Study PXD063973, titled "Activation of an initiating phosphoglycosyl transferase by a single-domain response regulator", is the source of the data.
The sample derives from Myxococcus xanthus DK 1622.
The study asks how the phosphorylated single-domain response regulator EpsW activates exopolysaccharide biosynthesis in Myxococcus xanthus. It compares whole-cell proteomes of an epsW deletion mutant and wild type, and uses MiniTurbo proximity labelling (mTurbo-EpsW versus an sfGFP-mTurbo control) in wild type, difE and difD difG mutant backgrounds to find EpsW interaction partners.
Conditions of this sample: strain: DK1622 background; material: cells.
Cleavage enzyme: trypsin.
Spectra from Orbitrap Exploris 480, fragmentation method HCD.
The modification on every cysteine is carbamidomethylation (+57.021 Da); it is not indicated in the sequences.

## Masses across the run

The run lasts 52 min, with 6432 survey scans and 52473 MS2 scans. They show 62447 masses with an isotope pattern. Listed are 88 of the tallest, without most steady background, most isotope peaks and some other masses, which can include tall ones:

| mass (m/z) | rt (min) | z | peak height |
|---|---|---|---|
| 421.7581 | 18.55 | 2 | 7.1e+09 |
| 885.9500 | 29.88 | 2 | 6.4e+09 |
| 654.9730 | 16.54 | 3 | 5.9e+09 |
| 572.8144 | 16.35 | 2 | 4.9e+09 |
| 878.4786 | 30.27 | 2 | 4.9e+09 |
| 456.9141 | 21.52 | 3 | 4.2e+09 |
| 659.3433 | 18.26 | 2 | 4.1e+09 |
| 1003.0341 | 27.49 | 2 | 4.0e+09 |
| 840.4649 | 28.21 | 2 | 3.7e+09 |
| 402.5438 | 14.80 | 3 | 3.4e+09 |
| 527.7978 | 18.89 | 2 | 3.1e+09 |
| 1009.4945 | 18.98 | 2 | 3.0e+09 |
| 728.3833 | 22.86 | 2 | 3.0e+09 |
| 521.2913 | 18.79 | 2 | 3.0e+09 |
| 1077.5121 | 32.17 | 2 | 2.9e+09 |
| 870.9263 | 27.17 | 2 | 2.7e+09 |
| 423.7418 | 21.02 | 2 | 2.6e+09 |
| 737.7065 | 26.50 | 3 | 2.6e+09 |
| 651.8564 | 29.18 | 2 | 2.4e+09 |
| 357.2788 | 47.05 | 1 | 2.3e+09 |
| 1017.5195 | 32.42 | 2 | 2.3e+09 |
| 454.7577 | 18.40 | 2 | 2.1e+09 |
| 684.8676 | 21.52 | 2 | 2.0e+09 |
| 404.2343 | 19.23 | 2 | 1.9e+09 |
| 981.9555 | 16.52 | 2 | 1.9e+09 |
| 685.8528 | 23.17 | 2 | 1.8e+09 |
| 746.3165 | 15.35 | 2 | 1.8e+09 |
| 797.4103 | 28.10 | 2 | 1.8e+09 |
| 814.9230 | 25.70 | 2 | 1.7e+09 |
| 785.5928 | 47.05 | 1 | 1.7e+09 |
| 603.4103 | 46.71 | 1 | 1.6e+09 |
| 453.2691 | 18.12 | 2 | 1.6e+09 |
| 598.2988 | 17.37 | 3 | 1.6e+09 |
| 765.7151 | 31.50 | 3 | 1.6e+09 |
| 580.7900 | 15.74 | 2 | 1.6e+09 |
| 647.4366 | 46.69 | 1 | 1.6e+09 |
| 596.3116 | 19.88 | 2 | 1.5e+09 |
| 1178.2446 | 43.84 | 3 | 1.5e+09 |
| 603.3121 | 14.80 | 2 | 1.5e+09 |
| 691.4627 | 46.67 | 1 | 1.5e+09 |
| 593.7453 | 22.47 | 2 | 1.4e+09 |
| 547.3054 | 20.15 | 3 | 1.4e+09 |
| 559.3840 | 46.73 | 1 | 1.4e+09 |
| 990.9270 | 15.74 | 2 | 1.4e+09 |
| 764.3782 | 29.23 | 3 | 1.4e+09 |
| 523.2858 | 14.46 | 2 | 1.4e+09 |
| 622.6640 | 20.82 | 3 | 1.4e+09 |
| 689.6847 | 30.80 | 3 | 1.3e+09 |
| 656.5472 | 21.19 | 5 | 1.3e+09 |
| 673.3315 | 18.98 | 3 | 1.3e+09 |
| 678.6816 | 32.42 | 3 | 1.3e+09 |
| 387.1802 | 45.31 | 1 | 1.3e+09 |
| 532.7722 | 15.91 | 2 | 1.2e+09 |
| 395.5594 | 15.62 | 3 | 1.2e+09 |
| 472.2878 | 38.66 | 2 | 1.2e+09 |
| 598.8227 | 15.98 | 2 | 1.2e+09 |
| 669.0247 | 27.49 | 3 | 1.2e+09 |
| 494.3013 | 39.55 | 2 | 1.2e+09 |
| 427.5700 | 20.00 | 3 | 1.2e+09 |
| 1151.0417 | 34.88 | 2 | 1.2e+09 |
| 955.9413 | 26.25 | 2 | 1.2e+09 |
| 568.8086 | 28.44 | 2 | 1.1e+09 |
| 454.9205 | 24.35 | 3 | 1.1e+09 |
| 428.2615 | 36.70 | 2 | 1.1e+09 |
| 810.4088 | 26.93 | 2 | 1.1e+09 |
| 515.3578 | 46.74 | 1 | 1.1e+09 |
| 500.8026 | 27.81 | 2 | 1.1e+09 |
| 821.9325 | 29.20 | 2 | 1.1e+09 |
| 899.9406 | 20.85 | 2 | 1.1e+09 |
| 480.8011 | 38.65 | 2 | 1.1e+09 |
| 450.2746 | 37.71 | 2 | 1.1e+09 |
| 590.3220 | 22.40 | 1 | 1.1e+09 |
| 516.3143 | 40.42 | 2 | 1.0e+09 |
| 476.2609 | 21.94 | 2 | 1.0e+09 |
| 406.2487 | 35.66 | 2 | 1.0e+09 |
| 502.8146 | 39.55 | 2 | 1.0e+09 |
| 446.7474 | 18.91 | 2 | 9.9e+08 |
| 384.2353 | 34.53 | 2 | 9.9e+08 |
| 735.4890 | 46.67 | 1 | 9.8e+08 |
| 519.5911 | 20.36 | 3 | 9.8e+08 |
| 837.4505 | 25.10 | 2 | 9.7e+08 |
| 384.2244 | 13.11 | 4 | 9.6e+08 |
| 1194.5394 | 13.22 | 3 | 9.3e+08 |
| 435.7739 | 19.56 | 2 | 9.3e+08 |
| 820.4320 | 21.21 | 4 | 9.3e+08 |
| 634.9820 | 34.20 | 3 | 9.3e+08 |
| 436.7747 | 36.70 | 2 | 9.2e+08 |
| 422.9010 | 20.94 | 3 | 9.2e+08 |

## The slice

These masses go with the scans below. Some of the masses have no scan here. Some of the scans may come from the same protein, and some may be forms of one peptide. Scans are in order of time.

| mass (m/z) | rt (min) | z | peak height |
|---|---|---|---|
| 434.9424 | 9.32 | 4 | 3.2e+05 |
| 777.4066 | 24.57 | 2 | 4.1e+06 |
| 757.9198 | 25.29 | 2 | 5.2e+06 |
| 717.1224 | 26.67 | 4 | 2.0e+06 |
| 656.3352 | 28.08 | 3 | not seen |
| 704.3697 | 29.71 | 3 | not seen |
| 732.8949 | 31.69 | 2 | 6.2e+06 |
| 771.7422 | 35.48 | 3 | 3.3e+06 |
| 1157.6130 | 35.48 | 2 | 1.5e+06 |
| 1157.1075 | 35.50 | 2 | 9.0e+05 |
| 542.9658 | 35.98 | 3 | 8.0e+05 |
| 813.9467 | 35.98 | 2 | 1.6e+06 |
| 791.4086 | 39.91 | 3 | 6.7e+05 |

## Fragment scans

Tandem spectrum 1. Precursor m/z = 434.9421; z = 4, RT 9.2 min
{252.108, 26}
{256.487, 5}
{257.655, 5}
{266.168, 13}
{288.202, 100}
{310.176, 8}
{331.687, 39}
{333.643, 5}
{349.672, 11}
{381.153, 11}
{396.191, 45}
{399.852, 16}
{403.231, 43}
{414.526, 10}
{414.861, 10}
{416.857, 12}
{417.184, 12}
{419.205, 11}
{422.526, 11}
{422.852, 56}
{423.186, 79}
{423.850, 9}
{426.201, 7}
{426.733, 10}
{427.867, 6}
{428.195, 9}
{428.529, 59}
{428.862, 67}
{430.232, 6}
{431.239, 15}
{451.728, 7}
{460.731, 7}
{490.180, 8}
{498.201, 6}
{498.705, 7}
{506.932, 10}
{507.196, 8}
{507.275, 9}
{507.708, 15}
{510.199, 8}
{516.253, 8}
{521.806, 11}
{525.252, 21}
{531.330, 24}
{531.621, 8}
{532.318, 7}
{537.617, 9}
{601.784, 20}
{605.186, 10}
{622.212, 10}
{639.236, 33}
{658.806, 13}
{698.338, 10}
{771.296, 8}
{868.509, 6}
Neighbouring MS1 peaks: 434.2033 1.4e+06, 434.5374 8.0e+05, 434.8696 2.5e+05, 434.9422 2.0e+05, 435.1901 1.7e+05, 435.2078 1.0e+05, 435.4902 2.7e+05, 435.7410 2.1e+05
Best candidate: unidentified

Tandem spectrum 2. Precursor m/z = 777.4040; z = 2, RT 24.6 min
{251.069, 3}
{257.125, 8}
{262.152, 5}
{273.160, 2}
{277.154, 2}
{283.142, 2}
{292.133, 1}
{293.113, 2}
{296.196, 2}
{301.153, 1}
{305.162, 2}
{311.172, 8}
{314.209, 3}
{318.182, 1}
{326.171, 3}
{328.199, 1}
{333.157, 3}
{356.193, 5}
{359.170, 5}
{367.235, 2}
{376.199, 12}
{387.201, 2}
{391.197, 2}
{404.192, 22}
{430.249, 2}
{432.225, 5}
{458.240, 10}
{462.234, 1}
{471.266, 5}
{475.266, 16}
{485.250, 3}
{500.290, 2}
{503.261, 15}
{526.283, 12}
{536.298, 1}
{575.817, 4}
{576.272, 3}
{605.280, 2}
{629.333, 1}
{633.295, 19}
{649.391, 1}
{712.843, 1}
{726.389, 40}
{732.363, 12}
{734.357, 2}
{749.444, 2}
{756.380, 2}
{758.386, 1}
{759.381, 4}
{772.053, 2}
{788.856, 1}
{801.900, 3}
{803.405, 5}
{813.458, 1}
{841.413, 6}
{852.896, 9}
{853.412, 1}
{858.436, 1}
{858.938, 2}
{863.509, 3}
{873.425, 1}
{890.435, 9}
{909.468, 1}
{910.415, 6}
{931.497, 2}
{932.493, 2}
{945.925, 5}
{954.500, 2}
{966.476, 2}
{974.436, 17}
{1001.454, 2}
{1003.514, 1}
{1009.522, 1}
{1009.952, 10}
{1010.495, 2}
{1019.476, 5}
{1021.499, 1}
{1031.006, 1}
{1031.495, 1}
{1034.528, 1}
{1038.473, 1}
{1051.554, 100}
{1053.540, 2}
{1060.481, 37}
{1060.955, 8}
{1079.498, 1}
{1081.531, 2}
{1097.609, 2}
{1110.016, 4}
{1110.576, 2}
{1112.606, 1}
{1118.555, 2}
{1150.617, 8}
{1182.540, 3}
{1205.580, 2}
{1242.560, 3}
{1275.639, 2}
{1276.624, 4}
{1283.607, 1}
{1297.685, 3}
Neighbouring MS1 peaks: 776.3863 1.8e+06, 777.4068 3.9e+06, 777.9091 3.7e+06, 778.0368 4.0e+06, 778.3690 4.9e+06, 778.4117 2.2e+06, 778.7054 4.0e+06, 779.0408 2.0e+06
Best candidate: AGGAFVPIDPSAPAQR (99%)
Protein: Non-ribosomal peptide synthetase/polyketide synthase (MXAN_3779, Q1D5W2)
Fragment annotation:
m/z 1051.554: y10+
m/z 726.389: y7+
m/z 404.192: b5+
m/z 475.266: a6+
m/z 503.261: b6+
m/z 526.283: y10++
m/z 376.199: a5+
m/z 1150.617: y11+
m/z 257.125: b4+
m/z 841.413: y8+
m/z 471.266: y4+
m/z 575.817: y11++
m/z 333.157: internal-GGAF
m/z 326.171: internal-PID
m/z 1297.685: y12+
m/z 485.250: b6-H2O+
m/z 954.500: y9+
m/z 1034.528: y10-NH3+
m/z 318.182: internal-AFV
m/z 629.333: y6+

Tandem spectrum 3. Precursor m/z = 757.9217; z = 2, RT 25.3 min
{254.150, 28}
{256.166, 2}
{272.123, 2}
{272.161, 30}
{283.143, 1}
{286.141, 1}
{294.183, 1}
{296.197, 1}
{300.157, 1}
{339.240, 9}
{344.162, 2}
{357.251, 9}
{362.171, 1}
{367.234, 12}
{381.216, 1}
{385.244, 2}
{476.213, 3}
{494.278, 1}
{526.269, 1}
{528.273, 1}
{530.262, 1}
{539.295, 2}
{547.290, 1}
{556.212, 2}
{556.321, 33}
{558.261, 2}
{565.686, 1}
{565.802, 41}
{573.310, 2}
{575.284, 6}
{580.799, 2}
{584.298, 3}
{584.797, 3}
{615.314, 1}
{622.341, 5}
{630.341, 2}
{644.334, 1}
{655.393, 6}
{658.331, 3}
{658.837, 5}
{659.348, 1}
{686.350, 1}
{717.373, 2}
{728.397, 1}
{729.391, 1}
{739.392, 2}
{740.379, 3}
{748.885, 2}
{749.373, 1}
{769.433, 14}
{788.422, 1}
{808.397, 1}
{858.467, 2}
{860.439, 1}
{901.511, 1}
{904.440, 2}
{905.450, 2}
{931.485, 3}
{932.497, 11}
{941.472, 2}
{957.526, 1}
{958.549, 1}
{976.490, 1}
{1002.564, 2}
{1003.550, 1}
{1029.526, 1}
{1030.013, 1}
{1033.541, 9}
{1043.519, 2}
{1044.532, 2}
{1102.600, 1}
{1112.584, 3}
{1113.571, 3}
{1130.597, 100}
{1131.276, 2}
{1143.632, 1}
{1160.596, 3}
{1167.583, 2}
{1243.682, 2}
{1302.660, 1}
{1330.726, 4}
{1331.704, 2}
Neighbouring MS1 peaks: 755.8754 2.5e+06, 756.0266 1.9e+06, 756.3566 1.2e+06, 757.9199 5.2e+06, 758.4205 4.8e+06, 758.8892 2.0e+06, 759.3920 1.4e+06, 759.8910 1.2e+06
Best candidate: LASLPTYNVPANVR (99%)
Protein: Non-ribosomal peptide synthetase/polyketide synthase (MXAN_3779, Q1D5W2)
Fragment annotation:
m/z 1130.597: y10+
m/z 565.802: y10++
m/z 556.321: y5+
m/z 272.161: b3+
m/z 254.150: b3-H2O+
m/z 769.433: y7+
m/z 367.234: b4-H2O+
m/z 932.497: y8+
m/z 1033.541: y9+
m/z 357.251: a4+
m/z 655.393: y6+
m/z 575.284: internal-PTYNV
m/z 622.341: y11++
m/z 476.213: internal-PTYN
m/z 1112.584: y10-H2O+
m/z 1113.571: y10-NH3+
m/z 385.244: b4+
m/z 539.295: y5-NH3+
m/z 344.162: internal-PTY-H2O
m/z 1243.682: y11+
m/z 283.143: internal-PAN
m/z 362.171: internal-PTY
m/z 728.397: b7-H2O+

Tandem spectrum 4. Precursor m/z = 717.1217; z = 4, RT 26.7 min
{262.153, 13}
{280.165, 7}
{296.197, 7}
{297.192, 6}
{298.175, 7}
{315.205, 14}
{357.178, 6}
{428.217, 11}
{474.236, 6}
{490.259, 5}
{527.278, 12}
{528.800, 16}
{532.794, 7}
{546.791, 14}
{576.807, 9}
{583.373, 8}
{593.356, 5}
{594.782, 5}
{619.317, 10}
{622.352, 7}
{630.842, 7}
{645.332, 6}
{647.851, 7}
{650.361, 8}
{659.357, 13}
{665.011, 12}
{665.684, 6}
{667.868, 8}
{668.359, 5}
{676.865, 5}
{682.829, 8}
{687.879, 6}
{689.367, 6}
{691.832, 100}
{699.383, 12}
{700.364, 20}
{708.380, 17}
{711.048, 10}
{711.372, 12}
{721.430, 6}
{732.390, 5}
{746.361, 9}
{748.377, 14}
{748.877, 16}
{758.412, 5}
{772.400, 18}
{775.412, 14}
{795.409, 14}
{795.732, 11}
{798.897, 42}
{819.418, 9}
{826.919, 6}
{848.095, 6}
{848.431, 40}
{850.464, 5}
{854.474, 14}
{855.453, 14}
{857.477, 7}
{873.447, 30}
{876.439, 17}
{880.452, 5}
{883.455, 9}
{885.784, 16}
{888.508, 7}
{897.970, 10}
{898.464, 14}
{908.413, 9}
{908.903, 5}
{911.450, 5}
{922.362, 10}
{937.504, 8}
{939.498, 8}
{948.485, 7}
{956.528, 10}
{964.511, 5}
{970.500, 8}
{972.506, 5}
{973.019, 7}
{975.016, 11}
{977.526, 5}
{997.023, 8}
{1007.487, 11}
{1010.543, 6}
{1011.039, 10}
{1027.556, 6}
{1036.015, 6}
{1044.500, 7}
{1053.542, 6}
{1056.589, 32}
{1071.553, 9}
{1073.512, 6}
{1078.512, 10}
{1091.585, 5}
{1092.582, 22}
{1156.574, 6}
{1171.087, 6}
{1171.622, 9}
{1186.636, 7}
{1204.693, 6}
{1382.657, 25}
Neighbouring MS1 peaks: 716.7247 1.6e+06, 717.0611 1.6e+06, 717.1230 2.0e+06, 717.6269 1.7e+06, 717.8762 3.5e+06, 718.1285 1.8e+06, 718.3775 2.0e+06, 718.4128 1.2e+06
Best candidate: VDGKPAGFTPTVVTLPEGEHTLEVESR (99%)
Protein: TonB-dependent receptor (MXAN_0518, Q1DEY6)
Fragment annotation:
m/z 691.832: y12++
m/z 798.897: y14++
m/z 848.431: y15++
m/z 873.447: b9+
m/z 1382.657: y12+
m/z 772.400: b8+
m/z 748.877: y13++ iso1
m/z 748.377: y13++
m/z 898.464: y16++ iso1
m/z 855.453: b17++
m/z 262.153: y2+
m/z 665.011: y18+++
m/z 527.278: b11-H2O++
m/z 428.217: b9-H2O++
m/z 897.970: y16++
m/z 1071.553: b11+
m/z 576.807: b12-H2O++
m/z 997.023: y18++
m/z 939.498: b19-H2O++
m/z 970.500: b10+
m/z 682.829: y12-H2O++
m/z 298.175: internal-PTV
m/z 280.165: internal-PTV-H2O
m/z 948.485: b19++
m/z 474.236: internal-PAGFT
m/z 297.192: internal-KPA
m/z 1053.542: b11-H2O+
m/z 1156.574: y10+
m/z 490.259: y4+
m/z 732.390: y6+
m/z 676.865: b14-H2O++

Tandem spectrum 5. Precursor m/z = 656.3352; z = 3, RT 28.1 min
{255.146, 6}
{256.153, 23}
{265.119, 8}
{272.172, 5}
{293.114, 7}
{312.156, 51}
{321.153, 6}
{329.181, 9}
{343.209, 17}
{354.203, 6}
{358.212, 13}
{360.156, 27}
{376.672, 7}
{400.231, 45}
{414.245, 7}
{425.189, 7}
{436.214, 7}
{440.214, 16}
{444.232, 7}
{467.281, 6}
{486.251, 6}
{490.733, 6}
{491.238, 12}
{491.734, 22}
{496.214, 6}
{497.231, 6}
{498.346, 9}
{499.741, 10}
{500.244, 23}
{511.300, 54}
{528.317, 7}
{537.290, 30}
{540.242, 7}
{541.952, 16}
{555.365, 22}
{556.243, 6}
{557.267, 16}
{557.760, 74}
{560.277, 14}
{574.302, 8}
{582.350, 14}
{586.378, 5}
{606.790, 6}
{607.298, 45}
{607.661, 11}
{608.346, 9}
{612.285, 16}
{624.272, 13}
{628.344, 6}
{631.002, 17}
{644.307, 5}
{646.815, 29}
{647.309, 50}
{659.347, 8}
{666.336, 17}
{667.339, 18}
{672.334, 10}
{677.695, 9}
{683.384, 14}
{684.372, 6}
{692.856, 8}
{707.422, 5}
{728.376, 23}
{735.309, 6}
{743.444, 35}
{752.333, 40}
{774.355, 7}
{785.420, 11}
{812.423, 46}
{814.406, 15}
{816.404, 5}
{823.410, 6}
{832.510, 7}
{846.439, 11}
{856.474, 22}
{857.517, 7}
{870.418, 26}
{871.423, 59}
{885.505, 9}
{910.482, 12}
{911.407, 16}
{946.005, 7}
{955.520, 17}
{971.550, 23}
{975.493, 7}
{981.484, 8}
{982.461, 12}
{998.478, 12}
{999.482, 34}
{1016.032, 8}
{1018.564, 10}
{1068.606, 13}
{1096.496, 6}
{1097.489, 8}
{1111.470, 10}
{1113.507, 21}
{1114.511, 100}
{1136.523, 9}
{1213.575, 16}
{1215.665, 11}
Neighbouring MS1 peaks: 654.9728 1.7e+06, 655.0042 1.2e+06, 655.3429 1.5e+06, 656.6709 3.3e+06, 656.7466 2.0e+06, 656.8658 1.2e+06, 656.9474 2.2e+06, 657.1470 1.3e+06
Best candidate: ATHDAQQPFDLSTGPLLR (99%)
Protein: Non-ribosomal peptide synthetase/polyketide synthase (MXAN_3779, Q1D5W2)
Fragment annotation:
m/z 647.309: b12-H2O++
m/z 752.333: b7+
m/z 743.444: y7+
m/z 971.550: y9+
m/z 555.365: y5+
m/z 624.272: b6+
m/z 1215.665: y11+
m/z 1111.470: b10+
m/z 498.346: y4+
m/z 608.346: y11++
m/z 425.189: b8++
m/z 376.672: b7++
m/z 556.243: b10++
m/z 735.309: b7-NH3+
m/z 496.214: b5+
Likely interfering peptide: RGQGPETTIVHHAAPAPVAASVGVEYTAPAAPR/5 at m/z 656.55, with y2+ 272.172, y3+ 343.209, y4+ 414.245, y5+ 511.300, y7+ 683.384, y9+ 975.493

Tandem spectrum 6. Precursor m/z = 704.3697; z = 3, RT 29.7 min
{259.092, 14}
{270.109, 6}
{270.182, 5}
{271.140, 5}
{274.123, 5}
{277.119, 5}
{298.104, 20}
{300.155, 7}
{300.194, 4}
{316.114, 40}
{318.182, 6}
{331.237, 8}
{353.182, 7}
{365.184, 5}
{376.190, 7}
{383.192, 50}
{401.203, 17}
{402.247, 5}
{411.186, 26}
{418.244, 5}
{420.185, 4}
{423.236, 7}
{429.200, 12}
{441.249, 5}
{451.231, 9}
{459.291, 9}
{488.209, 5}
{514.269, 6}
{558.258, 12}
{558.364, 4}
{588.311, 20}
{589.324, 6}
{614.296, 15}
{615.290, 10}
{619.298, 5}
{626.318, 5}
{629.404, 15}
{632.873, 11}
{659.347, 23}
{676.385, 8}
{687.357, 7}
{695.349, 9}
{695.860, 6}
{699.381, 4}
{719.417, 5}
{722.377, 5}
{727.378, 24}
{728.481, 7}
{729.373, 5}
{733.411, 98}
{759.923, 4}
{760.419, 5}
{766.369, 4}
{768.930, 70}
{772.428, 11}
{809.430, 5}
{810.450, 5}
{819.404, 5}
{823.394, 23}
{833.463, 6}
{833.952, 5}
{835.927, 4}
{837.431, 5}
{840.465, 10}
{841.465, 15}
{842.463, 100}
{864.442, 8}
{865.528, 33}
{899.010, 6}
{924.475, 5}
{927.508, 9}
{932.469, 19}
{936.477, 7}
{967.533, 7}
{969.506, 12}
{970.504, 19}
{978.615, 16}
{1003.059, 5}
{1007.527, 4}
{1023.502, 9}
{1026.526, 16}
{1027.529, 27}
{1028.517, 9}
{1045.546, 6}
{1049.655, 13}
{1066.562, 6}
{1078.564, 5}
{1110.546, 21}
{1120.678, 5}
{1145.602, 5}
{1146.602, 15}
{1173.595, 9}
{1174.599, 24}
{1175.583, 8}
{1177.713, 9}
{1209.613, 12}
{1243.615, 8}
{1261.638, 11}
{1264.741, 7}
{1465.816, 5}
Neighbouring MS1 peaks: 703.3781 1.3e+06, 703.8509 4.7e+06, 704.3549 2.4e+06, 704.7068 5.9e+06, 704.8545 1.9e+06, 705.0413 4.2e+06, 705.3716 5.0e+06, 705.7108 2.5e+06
Best candidate: QQLAPLGTAGELCIAGEGVAR (90%)
Protein: Non-ribosomal peptide synthetase/polyketide synthase (MXAN_3779, Q1D5W2)
Fragment annotation:
m/z 1027.529: y10-H2O+
m/z 1174.599: y11+
m/z 659.347: y7+
m/z 588.311: y6+
m/z 932.469: y9+
m/z 772.428: y8+
m/z 1028.517: y10-NH3+
m/z 423.236: b4-H2O+
m/z 353.182: b3-NH3+
m/z 1066.562: b11+
m/z 1045.546: y10+
m/z 514.269: y5-NH3+
m/z 402.247: y4+
m/z 441.249: b4+
m/z 835.927: y17++
Likely interfering peptide: IEAHYLLEGFSQ/2 at m/z 703.85, with b4+ 451.231, b5+ 614.296, b6+ 727.378, b7+ 840.465, b8+ 969.506, b9+ 1026.526, b10+ 1173.595

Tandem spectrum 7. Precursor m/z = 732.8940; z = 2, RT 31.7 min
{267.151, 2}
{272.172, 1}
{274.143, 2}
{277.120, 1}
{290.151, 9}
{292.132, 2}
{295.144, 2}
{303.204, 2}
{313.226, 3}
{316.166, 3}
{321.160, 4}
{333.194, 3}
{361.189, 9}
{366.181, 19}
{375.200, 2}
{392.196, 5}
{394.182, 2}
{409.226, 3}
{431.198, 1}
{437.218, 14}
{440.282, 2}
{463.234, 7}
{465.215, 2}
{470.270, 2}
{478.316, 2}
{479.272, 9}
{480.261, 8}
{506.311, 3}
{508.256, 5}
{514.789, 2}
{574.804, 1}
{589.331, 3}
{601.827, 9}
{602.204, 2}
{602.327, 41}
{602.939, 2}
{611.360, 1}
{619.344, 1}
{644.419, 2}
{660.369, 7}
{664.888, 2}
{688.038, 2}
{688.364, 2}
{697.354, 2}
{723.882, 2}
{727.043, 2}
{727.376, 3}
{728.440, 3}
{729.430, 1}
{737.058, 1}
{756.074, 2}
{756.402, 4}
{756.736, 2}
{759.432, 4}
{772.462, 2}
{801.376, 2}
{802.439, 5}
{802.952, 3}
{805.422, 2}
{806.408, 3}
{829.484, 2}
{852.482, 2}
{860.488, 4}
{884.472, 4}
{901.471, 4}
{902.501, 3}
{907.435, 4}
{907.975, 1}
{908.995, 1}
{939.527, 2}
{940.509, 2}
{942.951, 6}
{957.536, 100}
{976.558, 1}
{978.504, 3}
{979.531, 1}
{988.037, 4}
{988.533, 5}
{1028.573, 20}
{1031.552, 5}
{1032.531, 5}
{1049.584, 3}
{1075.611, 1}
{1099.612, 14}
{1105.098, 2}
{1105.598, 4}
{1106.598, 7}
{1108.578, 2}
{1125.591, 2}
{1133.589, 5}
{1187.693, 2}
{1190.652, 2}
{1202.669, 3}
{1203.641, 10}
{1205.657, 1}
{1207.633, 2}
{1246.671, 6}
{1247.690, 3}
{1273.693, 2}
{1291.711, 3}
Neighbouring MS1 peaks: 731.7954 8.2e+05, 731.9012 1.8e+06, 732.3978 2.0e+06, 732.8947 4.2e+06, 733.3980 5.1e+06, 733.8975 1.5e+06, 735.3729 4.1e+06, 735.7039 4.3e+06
Best candidate: AFFAAPTVATLAER (99%)
Protein: Non-ribosomal peptide synthetase/polyketide synthase (MXAN_3779, Q1D5W2)
Fragment annotation:
m/z 957.536: y9+
m/z 1028.573: y10+
m/z 366.181: b3+
m/z 437.218: b4+
m/z 1099.612: y11+
m/z 479.272: y9++
m/z 290.151: internal-FAA
m/z 480.261: a5+
m/z 660.369: y6+
m/z 1246.671: y12+
m/z 508.256: b5+
m/z 759.432: y7+
m/z 860.488: y8+
m/z 409.226: a4+
m/z 589.331: y5+
m/z 470.270: y4-H2O+
m/z 805.422: b8+
m/z 375.200: y3+
m/z 295.144: internal-FF
m/z 940.509: y9-NH3+
m/z 723.882: p-H2O++
m/z 939.527: y9-H2O+
m/z 267.151: internal-FF-CO
m/z 514.789: y10++
m/z 688.364: y13-H2O++

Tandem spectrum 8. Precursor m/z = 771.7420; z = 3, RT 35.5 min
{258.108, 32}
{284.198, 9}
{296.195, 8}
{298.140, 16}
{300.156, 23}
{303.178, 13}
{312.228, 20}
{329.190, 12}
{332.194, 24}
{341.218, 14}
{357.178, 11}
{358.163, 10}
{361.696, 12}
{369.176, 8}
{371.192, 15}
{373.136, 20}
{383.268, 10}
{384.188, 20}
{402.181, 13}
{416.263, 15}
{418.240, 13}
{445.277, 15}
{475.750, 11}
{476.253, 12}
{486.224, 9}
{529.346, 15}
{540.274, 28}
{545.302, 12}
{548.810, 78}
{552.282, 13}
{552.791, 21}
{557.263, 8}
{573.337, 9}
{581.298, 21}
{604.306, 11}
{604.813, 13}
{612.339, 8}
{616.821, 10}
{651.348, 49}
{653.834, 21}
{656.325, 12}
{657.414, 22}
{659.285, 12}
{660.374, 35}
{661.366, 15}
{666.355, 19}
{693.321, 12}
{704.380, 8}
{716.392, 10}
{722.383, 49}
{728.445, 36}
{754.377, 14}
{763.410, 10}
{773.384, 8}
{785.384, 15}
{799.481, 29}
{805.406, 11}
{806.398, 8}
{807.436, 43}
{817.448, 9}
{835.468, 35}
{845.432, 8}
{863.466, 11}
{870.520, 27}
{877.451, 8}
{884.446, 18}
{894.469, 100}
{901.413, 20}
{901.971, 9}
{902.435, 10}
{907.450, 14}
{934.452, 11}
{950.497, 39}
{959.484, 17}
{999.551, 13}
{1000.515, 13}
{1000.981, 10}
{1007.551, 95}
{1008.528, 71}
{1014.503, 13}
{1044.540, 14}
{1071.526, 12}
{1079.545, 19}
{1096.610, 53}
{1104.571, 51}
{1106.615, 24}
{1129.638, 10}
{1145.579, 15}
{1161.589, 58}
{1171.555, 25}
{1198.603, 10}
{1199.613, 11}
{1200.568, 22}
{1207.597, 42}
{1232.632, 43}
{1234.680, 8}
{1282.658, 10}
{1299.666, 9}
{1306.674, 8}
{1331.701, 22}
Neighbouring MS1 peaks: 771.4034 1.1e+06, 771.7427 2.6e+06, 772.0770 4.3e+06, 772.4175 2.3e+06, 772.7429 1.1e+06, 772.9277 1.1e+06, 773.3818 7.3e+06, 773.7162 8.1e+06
Best candidate: TPNAPAVALDEQVLSFSQLNAK (98%)
Protein: Non-ribosomal peptide synthetase/polyketide synthase (MXAN_3779, Q1D5W2)
Fragment annotation:
m/z 894.469: y8+
m/z 1007.551: y9+
m/z 651.348: b7+
m/z 722.383: b8+
m/z 807.436: y7+
m/z 1207.597: b12+
m/z 950.497: b10+
m/z 660.374: y6+
m/z 835.468: b9+
m/z 332.194: y3+
m/z 1106.615: y10+
m/z 300.156: internal-ALD
m/z 384.188: b4+
m/z 373.136: internal-DEQ
m/z 1079.545: b11+
m/z 445.277: y4+
m/z 341.218: internal-QVL
m/z 552.282: b6+
m/z 476.253: internal-FSQL
m/z 545.302: y10-NH3++
m/z 357.178: internal-EQV
m/z 358.163: internal-LDE
m/z 284.198: internal-VAL
m/z 817.448: b9-H2O+
m/z 573.337: y5+
m/z 1306.674: b13+
m/z 1234.680: y11+
m/z 704.380: b8-H2O+
m/z 877.451: y8-NH3+

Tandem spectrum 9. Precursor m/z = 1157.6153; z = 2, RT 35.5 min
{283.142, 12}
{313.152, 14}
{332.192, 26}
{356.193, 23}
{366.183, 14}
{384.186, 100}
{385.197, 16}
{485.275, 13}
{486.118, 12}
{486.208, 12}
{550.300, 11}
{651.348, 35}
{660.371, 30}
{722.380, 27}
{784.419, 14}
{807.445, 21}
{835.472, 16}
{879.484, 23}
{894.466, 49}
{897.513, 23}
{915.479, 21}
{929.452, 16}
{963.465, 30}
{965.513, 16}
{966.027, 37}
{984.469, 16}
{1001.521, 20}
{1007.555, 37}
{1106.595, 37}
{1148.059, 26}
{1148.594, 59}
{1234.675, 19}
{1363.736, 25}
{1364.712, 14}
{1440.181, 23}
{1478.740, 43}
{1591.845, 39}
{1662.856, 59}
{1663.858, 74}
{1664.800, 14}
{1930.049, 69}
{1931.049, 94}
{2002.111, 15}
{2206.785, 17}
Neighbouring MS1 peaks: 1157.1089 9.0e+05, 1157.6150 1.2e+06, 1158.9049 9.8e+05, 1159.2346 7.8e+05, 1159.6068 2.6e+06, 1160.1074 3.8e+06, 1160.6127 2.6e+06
Best candidate: TPNAPAVALDEQVLSFSQLNAK at M+1 (99%)
Protein: Non-ribosomal peptide synthetase/polyketide synthase (MXAN_3779, Q1D5W2)
Fragment annotation:
m/z 384.186: b4+
m/z 1931.049: y18+ iso1
m/z 1663.858: y15+ iso1
m/z 1930.049: y18+
m/z 1662.856: y15+
m/z 1148.594: p-NH3++
m/z 894.466: y8+
m/z 1478.740: y13+
m/z 1591.845: y14+
m/z 1106.595: y21++
m/z 1007.555: y9+
m/z 651.348: b7+
m/z 660.371: y6+
m/z 722.380: b8+
m/z 332.192: y3+
m/z 1363.736: y12+
m/z 356.193: a4+
m/z 807.445: y7+
m/z 1234.675: y11+
m/z 965.513: y18++
m/z 835.472: b9+
m/z 366.183: b4-H2O+
m/z 313.152: b3+
m/z 283.142: internal-PNA
m/z 550.300: internal-PNAPAV

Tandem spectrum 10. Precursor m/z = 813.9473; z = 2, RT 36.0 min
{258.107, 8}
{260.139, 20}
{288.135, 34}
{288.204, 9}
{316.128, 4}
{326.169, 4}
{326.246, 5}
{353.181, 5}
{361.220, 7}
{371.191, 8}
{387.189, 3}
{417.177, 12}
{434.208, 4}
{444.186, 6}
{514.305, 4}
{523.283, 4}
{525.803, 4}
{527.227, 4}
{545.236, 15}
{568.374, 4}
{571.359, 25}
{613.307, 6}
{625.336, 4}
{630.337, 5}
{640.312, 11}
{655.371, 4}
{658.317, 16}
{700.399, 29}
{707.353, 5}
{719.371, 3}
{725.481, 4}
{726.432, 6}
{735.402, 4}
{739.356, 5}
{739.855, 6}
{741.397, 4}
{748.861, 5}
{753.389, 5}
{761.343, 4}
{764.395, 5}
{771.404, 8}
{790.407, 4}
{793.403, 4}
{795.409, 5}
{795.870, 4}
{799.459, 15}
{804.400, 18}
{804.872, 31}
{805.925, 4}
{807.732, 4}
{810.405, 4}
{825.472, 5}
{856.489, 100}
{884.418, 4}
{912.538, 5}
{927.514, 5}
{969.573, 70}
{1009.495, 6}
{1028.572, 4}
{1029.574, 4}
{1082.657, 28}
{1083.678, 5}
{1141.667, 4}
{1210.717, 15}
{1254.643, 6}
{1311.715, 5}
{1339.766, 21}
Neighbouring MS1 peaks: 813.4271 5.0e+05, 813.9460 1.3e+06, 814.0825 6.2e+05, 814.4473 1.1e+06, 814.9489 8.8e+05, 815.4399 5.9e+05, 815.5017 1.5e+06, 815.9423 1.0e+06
Best candidate: TWEQLLGVEPISVR (99%)
Protein: Non-ribosomal peptide synthetase/polyketide synthase (MXAN_3779, Q1D5W2)
Fragment annotation:
m/z 856.489: y8+
m/z 969.573: y9+
m/z 288.135: b2+
m/z 700.399: y6+
m/z 1082.657: y10+
m/z 571.359: y5+
m/z 1339.766: y12+
m/z 260.139: a2+
m/z 658.317: b5+
m/z 545.236: b4+
m/z 1210.717: y11+
m/z 417.177: b3+
m/z 640.312: b5-H2O+
m/z 771.404: b6+
m/z 371.191: internal-EQL
m/z 258.107: internal-EQ
m/z 361.220: y3+
m/z 444.186: internal-WEQ
m/z 353.181: internal-EQL-H2O
m/z 753.389: b6-H2O+
m/z 316.128: internal-WE
m/z 326.169: internal-VEP
m/z 527.227: b4-H2O+

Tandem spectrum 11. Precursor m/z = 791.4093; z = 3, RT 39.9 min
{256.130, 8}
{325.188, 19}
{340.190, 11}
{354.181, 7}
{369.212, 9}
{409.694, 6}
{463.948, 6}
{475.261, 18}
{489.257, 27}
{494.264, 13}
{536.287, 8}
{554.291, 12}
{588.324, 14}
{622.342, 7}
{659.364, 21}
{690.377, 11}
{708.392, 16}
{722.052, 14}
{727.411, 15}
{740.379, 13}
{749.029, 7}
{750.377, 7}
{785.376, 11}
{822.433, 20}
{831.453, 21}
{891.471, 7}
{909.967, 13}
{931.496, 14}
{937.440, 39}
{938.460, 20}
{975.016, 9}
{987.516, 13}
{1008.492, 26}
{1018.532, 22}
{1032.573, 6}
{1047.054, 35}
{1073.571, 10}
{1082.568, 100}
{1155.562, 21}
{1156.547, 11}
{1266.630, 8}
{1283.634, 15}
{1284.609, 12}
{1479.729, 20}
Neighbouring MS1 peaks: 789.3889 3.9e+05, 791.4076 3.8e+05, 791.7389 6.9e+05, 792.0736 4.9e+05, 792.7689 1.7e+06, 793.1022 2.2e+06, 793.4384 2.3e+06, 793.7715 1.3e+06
Best candidate: GQPASLPELPVQFADYAVWQR (99%)
Protein: Non-ribosomal peptide synthetase/polyketide synthase (MXAN_3779, Q1D5W2)
Fragment annotation:
m/z 937.440: y7+
m/z 489.257: y3+
m/z 1008.492: y8+
m/z 659.364: y5+
m/z 1155.562: y9+
m/z 822.433: y6+
m/z 1479.729: y12+
m/z 325.188: internal-PVQ
m/z 1283.634: y10+
m/z 588.324: y4+
m/z 909.967: y15++
m/z 740.379: y12++
m/z 554.291: b6+
m/z 340.190: internal-LPE
m/z 369.212: internal-PASL
m/z 536.287: b6-H2O+
m/z 256.130: internal-PAS
m/z 354.181: b4+

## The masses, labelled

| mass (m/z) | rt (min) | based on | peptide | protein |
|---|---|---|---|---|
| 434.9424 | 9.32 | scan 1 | unlabelled | - |
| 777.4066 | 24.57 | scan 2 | AGGAFVPIDPSAPAQR | Non-ribosomal peptide synthetase/polyketide synthase (Q1D5W2) |
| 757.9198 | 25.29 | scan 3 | LASLPTYNVPANVR | Non-ribosomal peptide synthetase/polyketide synthase (Q1D5W2) |
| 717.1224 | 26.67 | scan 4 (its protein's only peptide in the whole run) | VDGKPAGFTPTVVTLPEGEHTLEVESR | TonB-dependent receptor (Q1DEY6) (rests on one peptide) |
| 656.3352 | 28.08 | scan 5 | ATHDAQQPFDLSTGPLLR | Non-ribosomal peptide synthetase/polyketide synthase (Q1D5W2) |
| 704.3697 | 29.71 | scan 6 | QQLAPLGTAGELCIAGEGVAR | Non-ribosomal peptide synthetase/polyketide synthase (Q1D5W2) |
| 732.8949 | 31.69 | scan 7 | AFFAAPTVATLAER | Non-ribosomal peptide synthetase/polyketide synthase (Q1D5W2) |
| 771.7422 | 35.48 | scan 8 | TPNAPAVALDEQVLSFSQLNAK | Non-ribosomal peptide synthetase/polyketide synthase (Q1D5W2) |
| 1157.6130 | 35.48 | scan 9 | TPNAPAVALDEQVLSFSQLNAK at M+1 | Non-ribosomal peptide synthetase/polyketide synthase (Q1D5W2) |
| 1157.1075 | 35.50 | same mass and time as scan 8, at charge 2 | TPNAPAVALDEQVLSFSQLNAK | Non-ribosomal peptide synthetase/polyketide synthase (Q1D5W2) |
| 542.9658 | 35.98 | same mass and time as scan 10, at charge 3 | TWEQLLGVEPISVR | Non-ribosomal peptide synthetase/polyketide synthase (Q1D5W2) |
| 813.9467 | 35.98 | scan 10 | TWEQLLGVEPISVR | Non-ribosomal peptide synthetase/polyketide synthase (Q1D5W2) |
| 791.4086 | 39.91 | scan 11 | GQPASLPELPVQFADYAVWQR | Non-ribosomal peptide synthetase/polyketide synthase (Q1D5W2) |

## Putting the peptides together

- Scans 2, 3, 5, 6, 7, 8, 9, 10 and 11: 8 peptides of Non-ribosomal peptide synthetase/polyketide synthase (MXAN_3779, Q1D5W2). These scans cover residues 11997-12014, 12058-12078, 12371-12392, 12486-12499, 12689-12709, 12922-12935, 13490-13505 and 13936-13949 of its 14274 residues.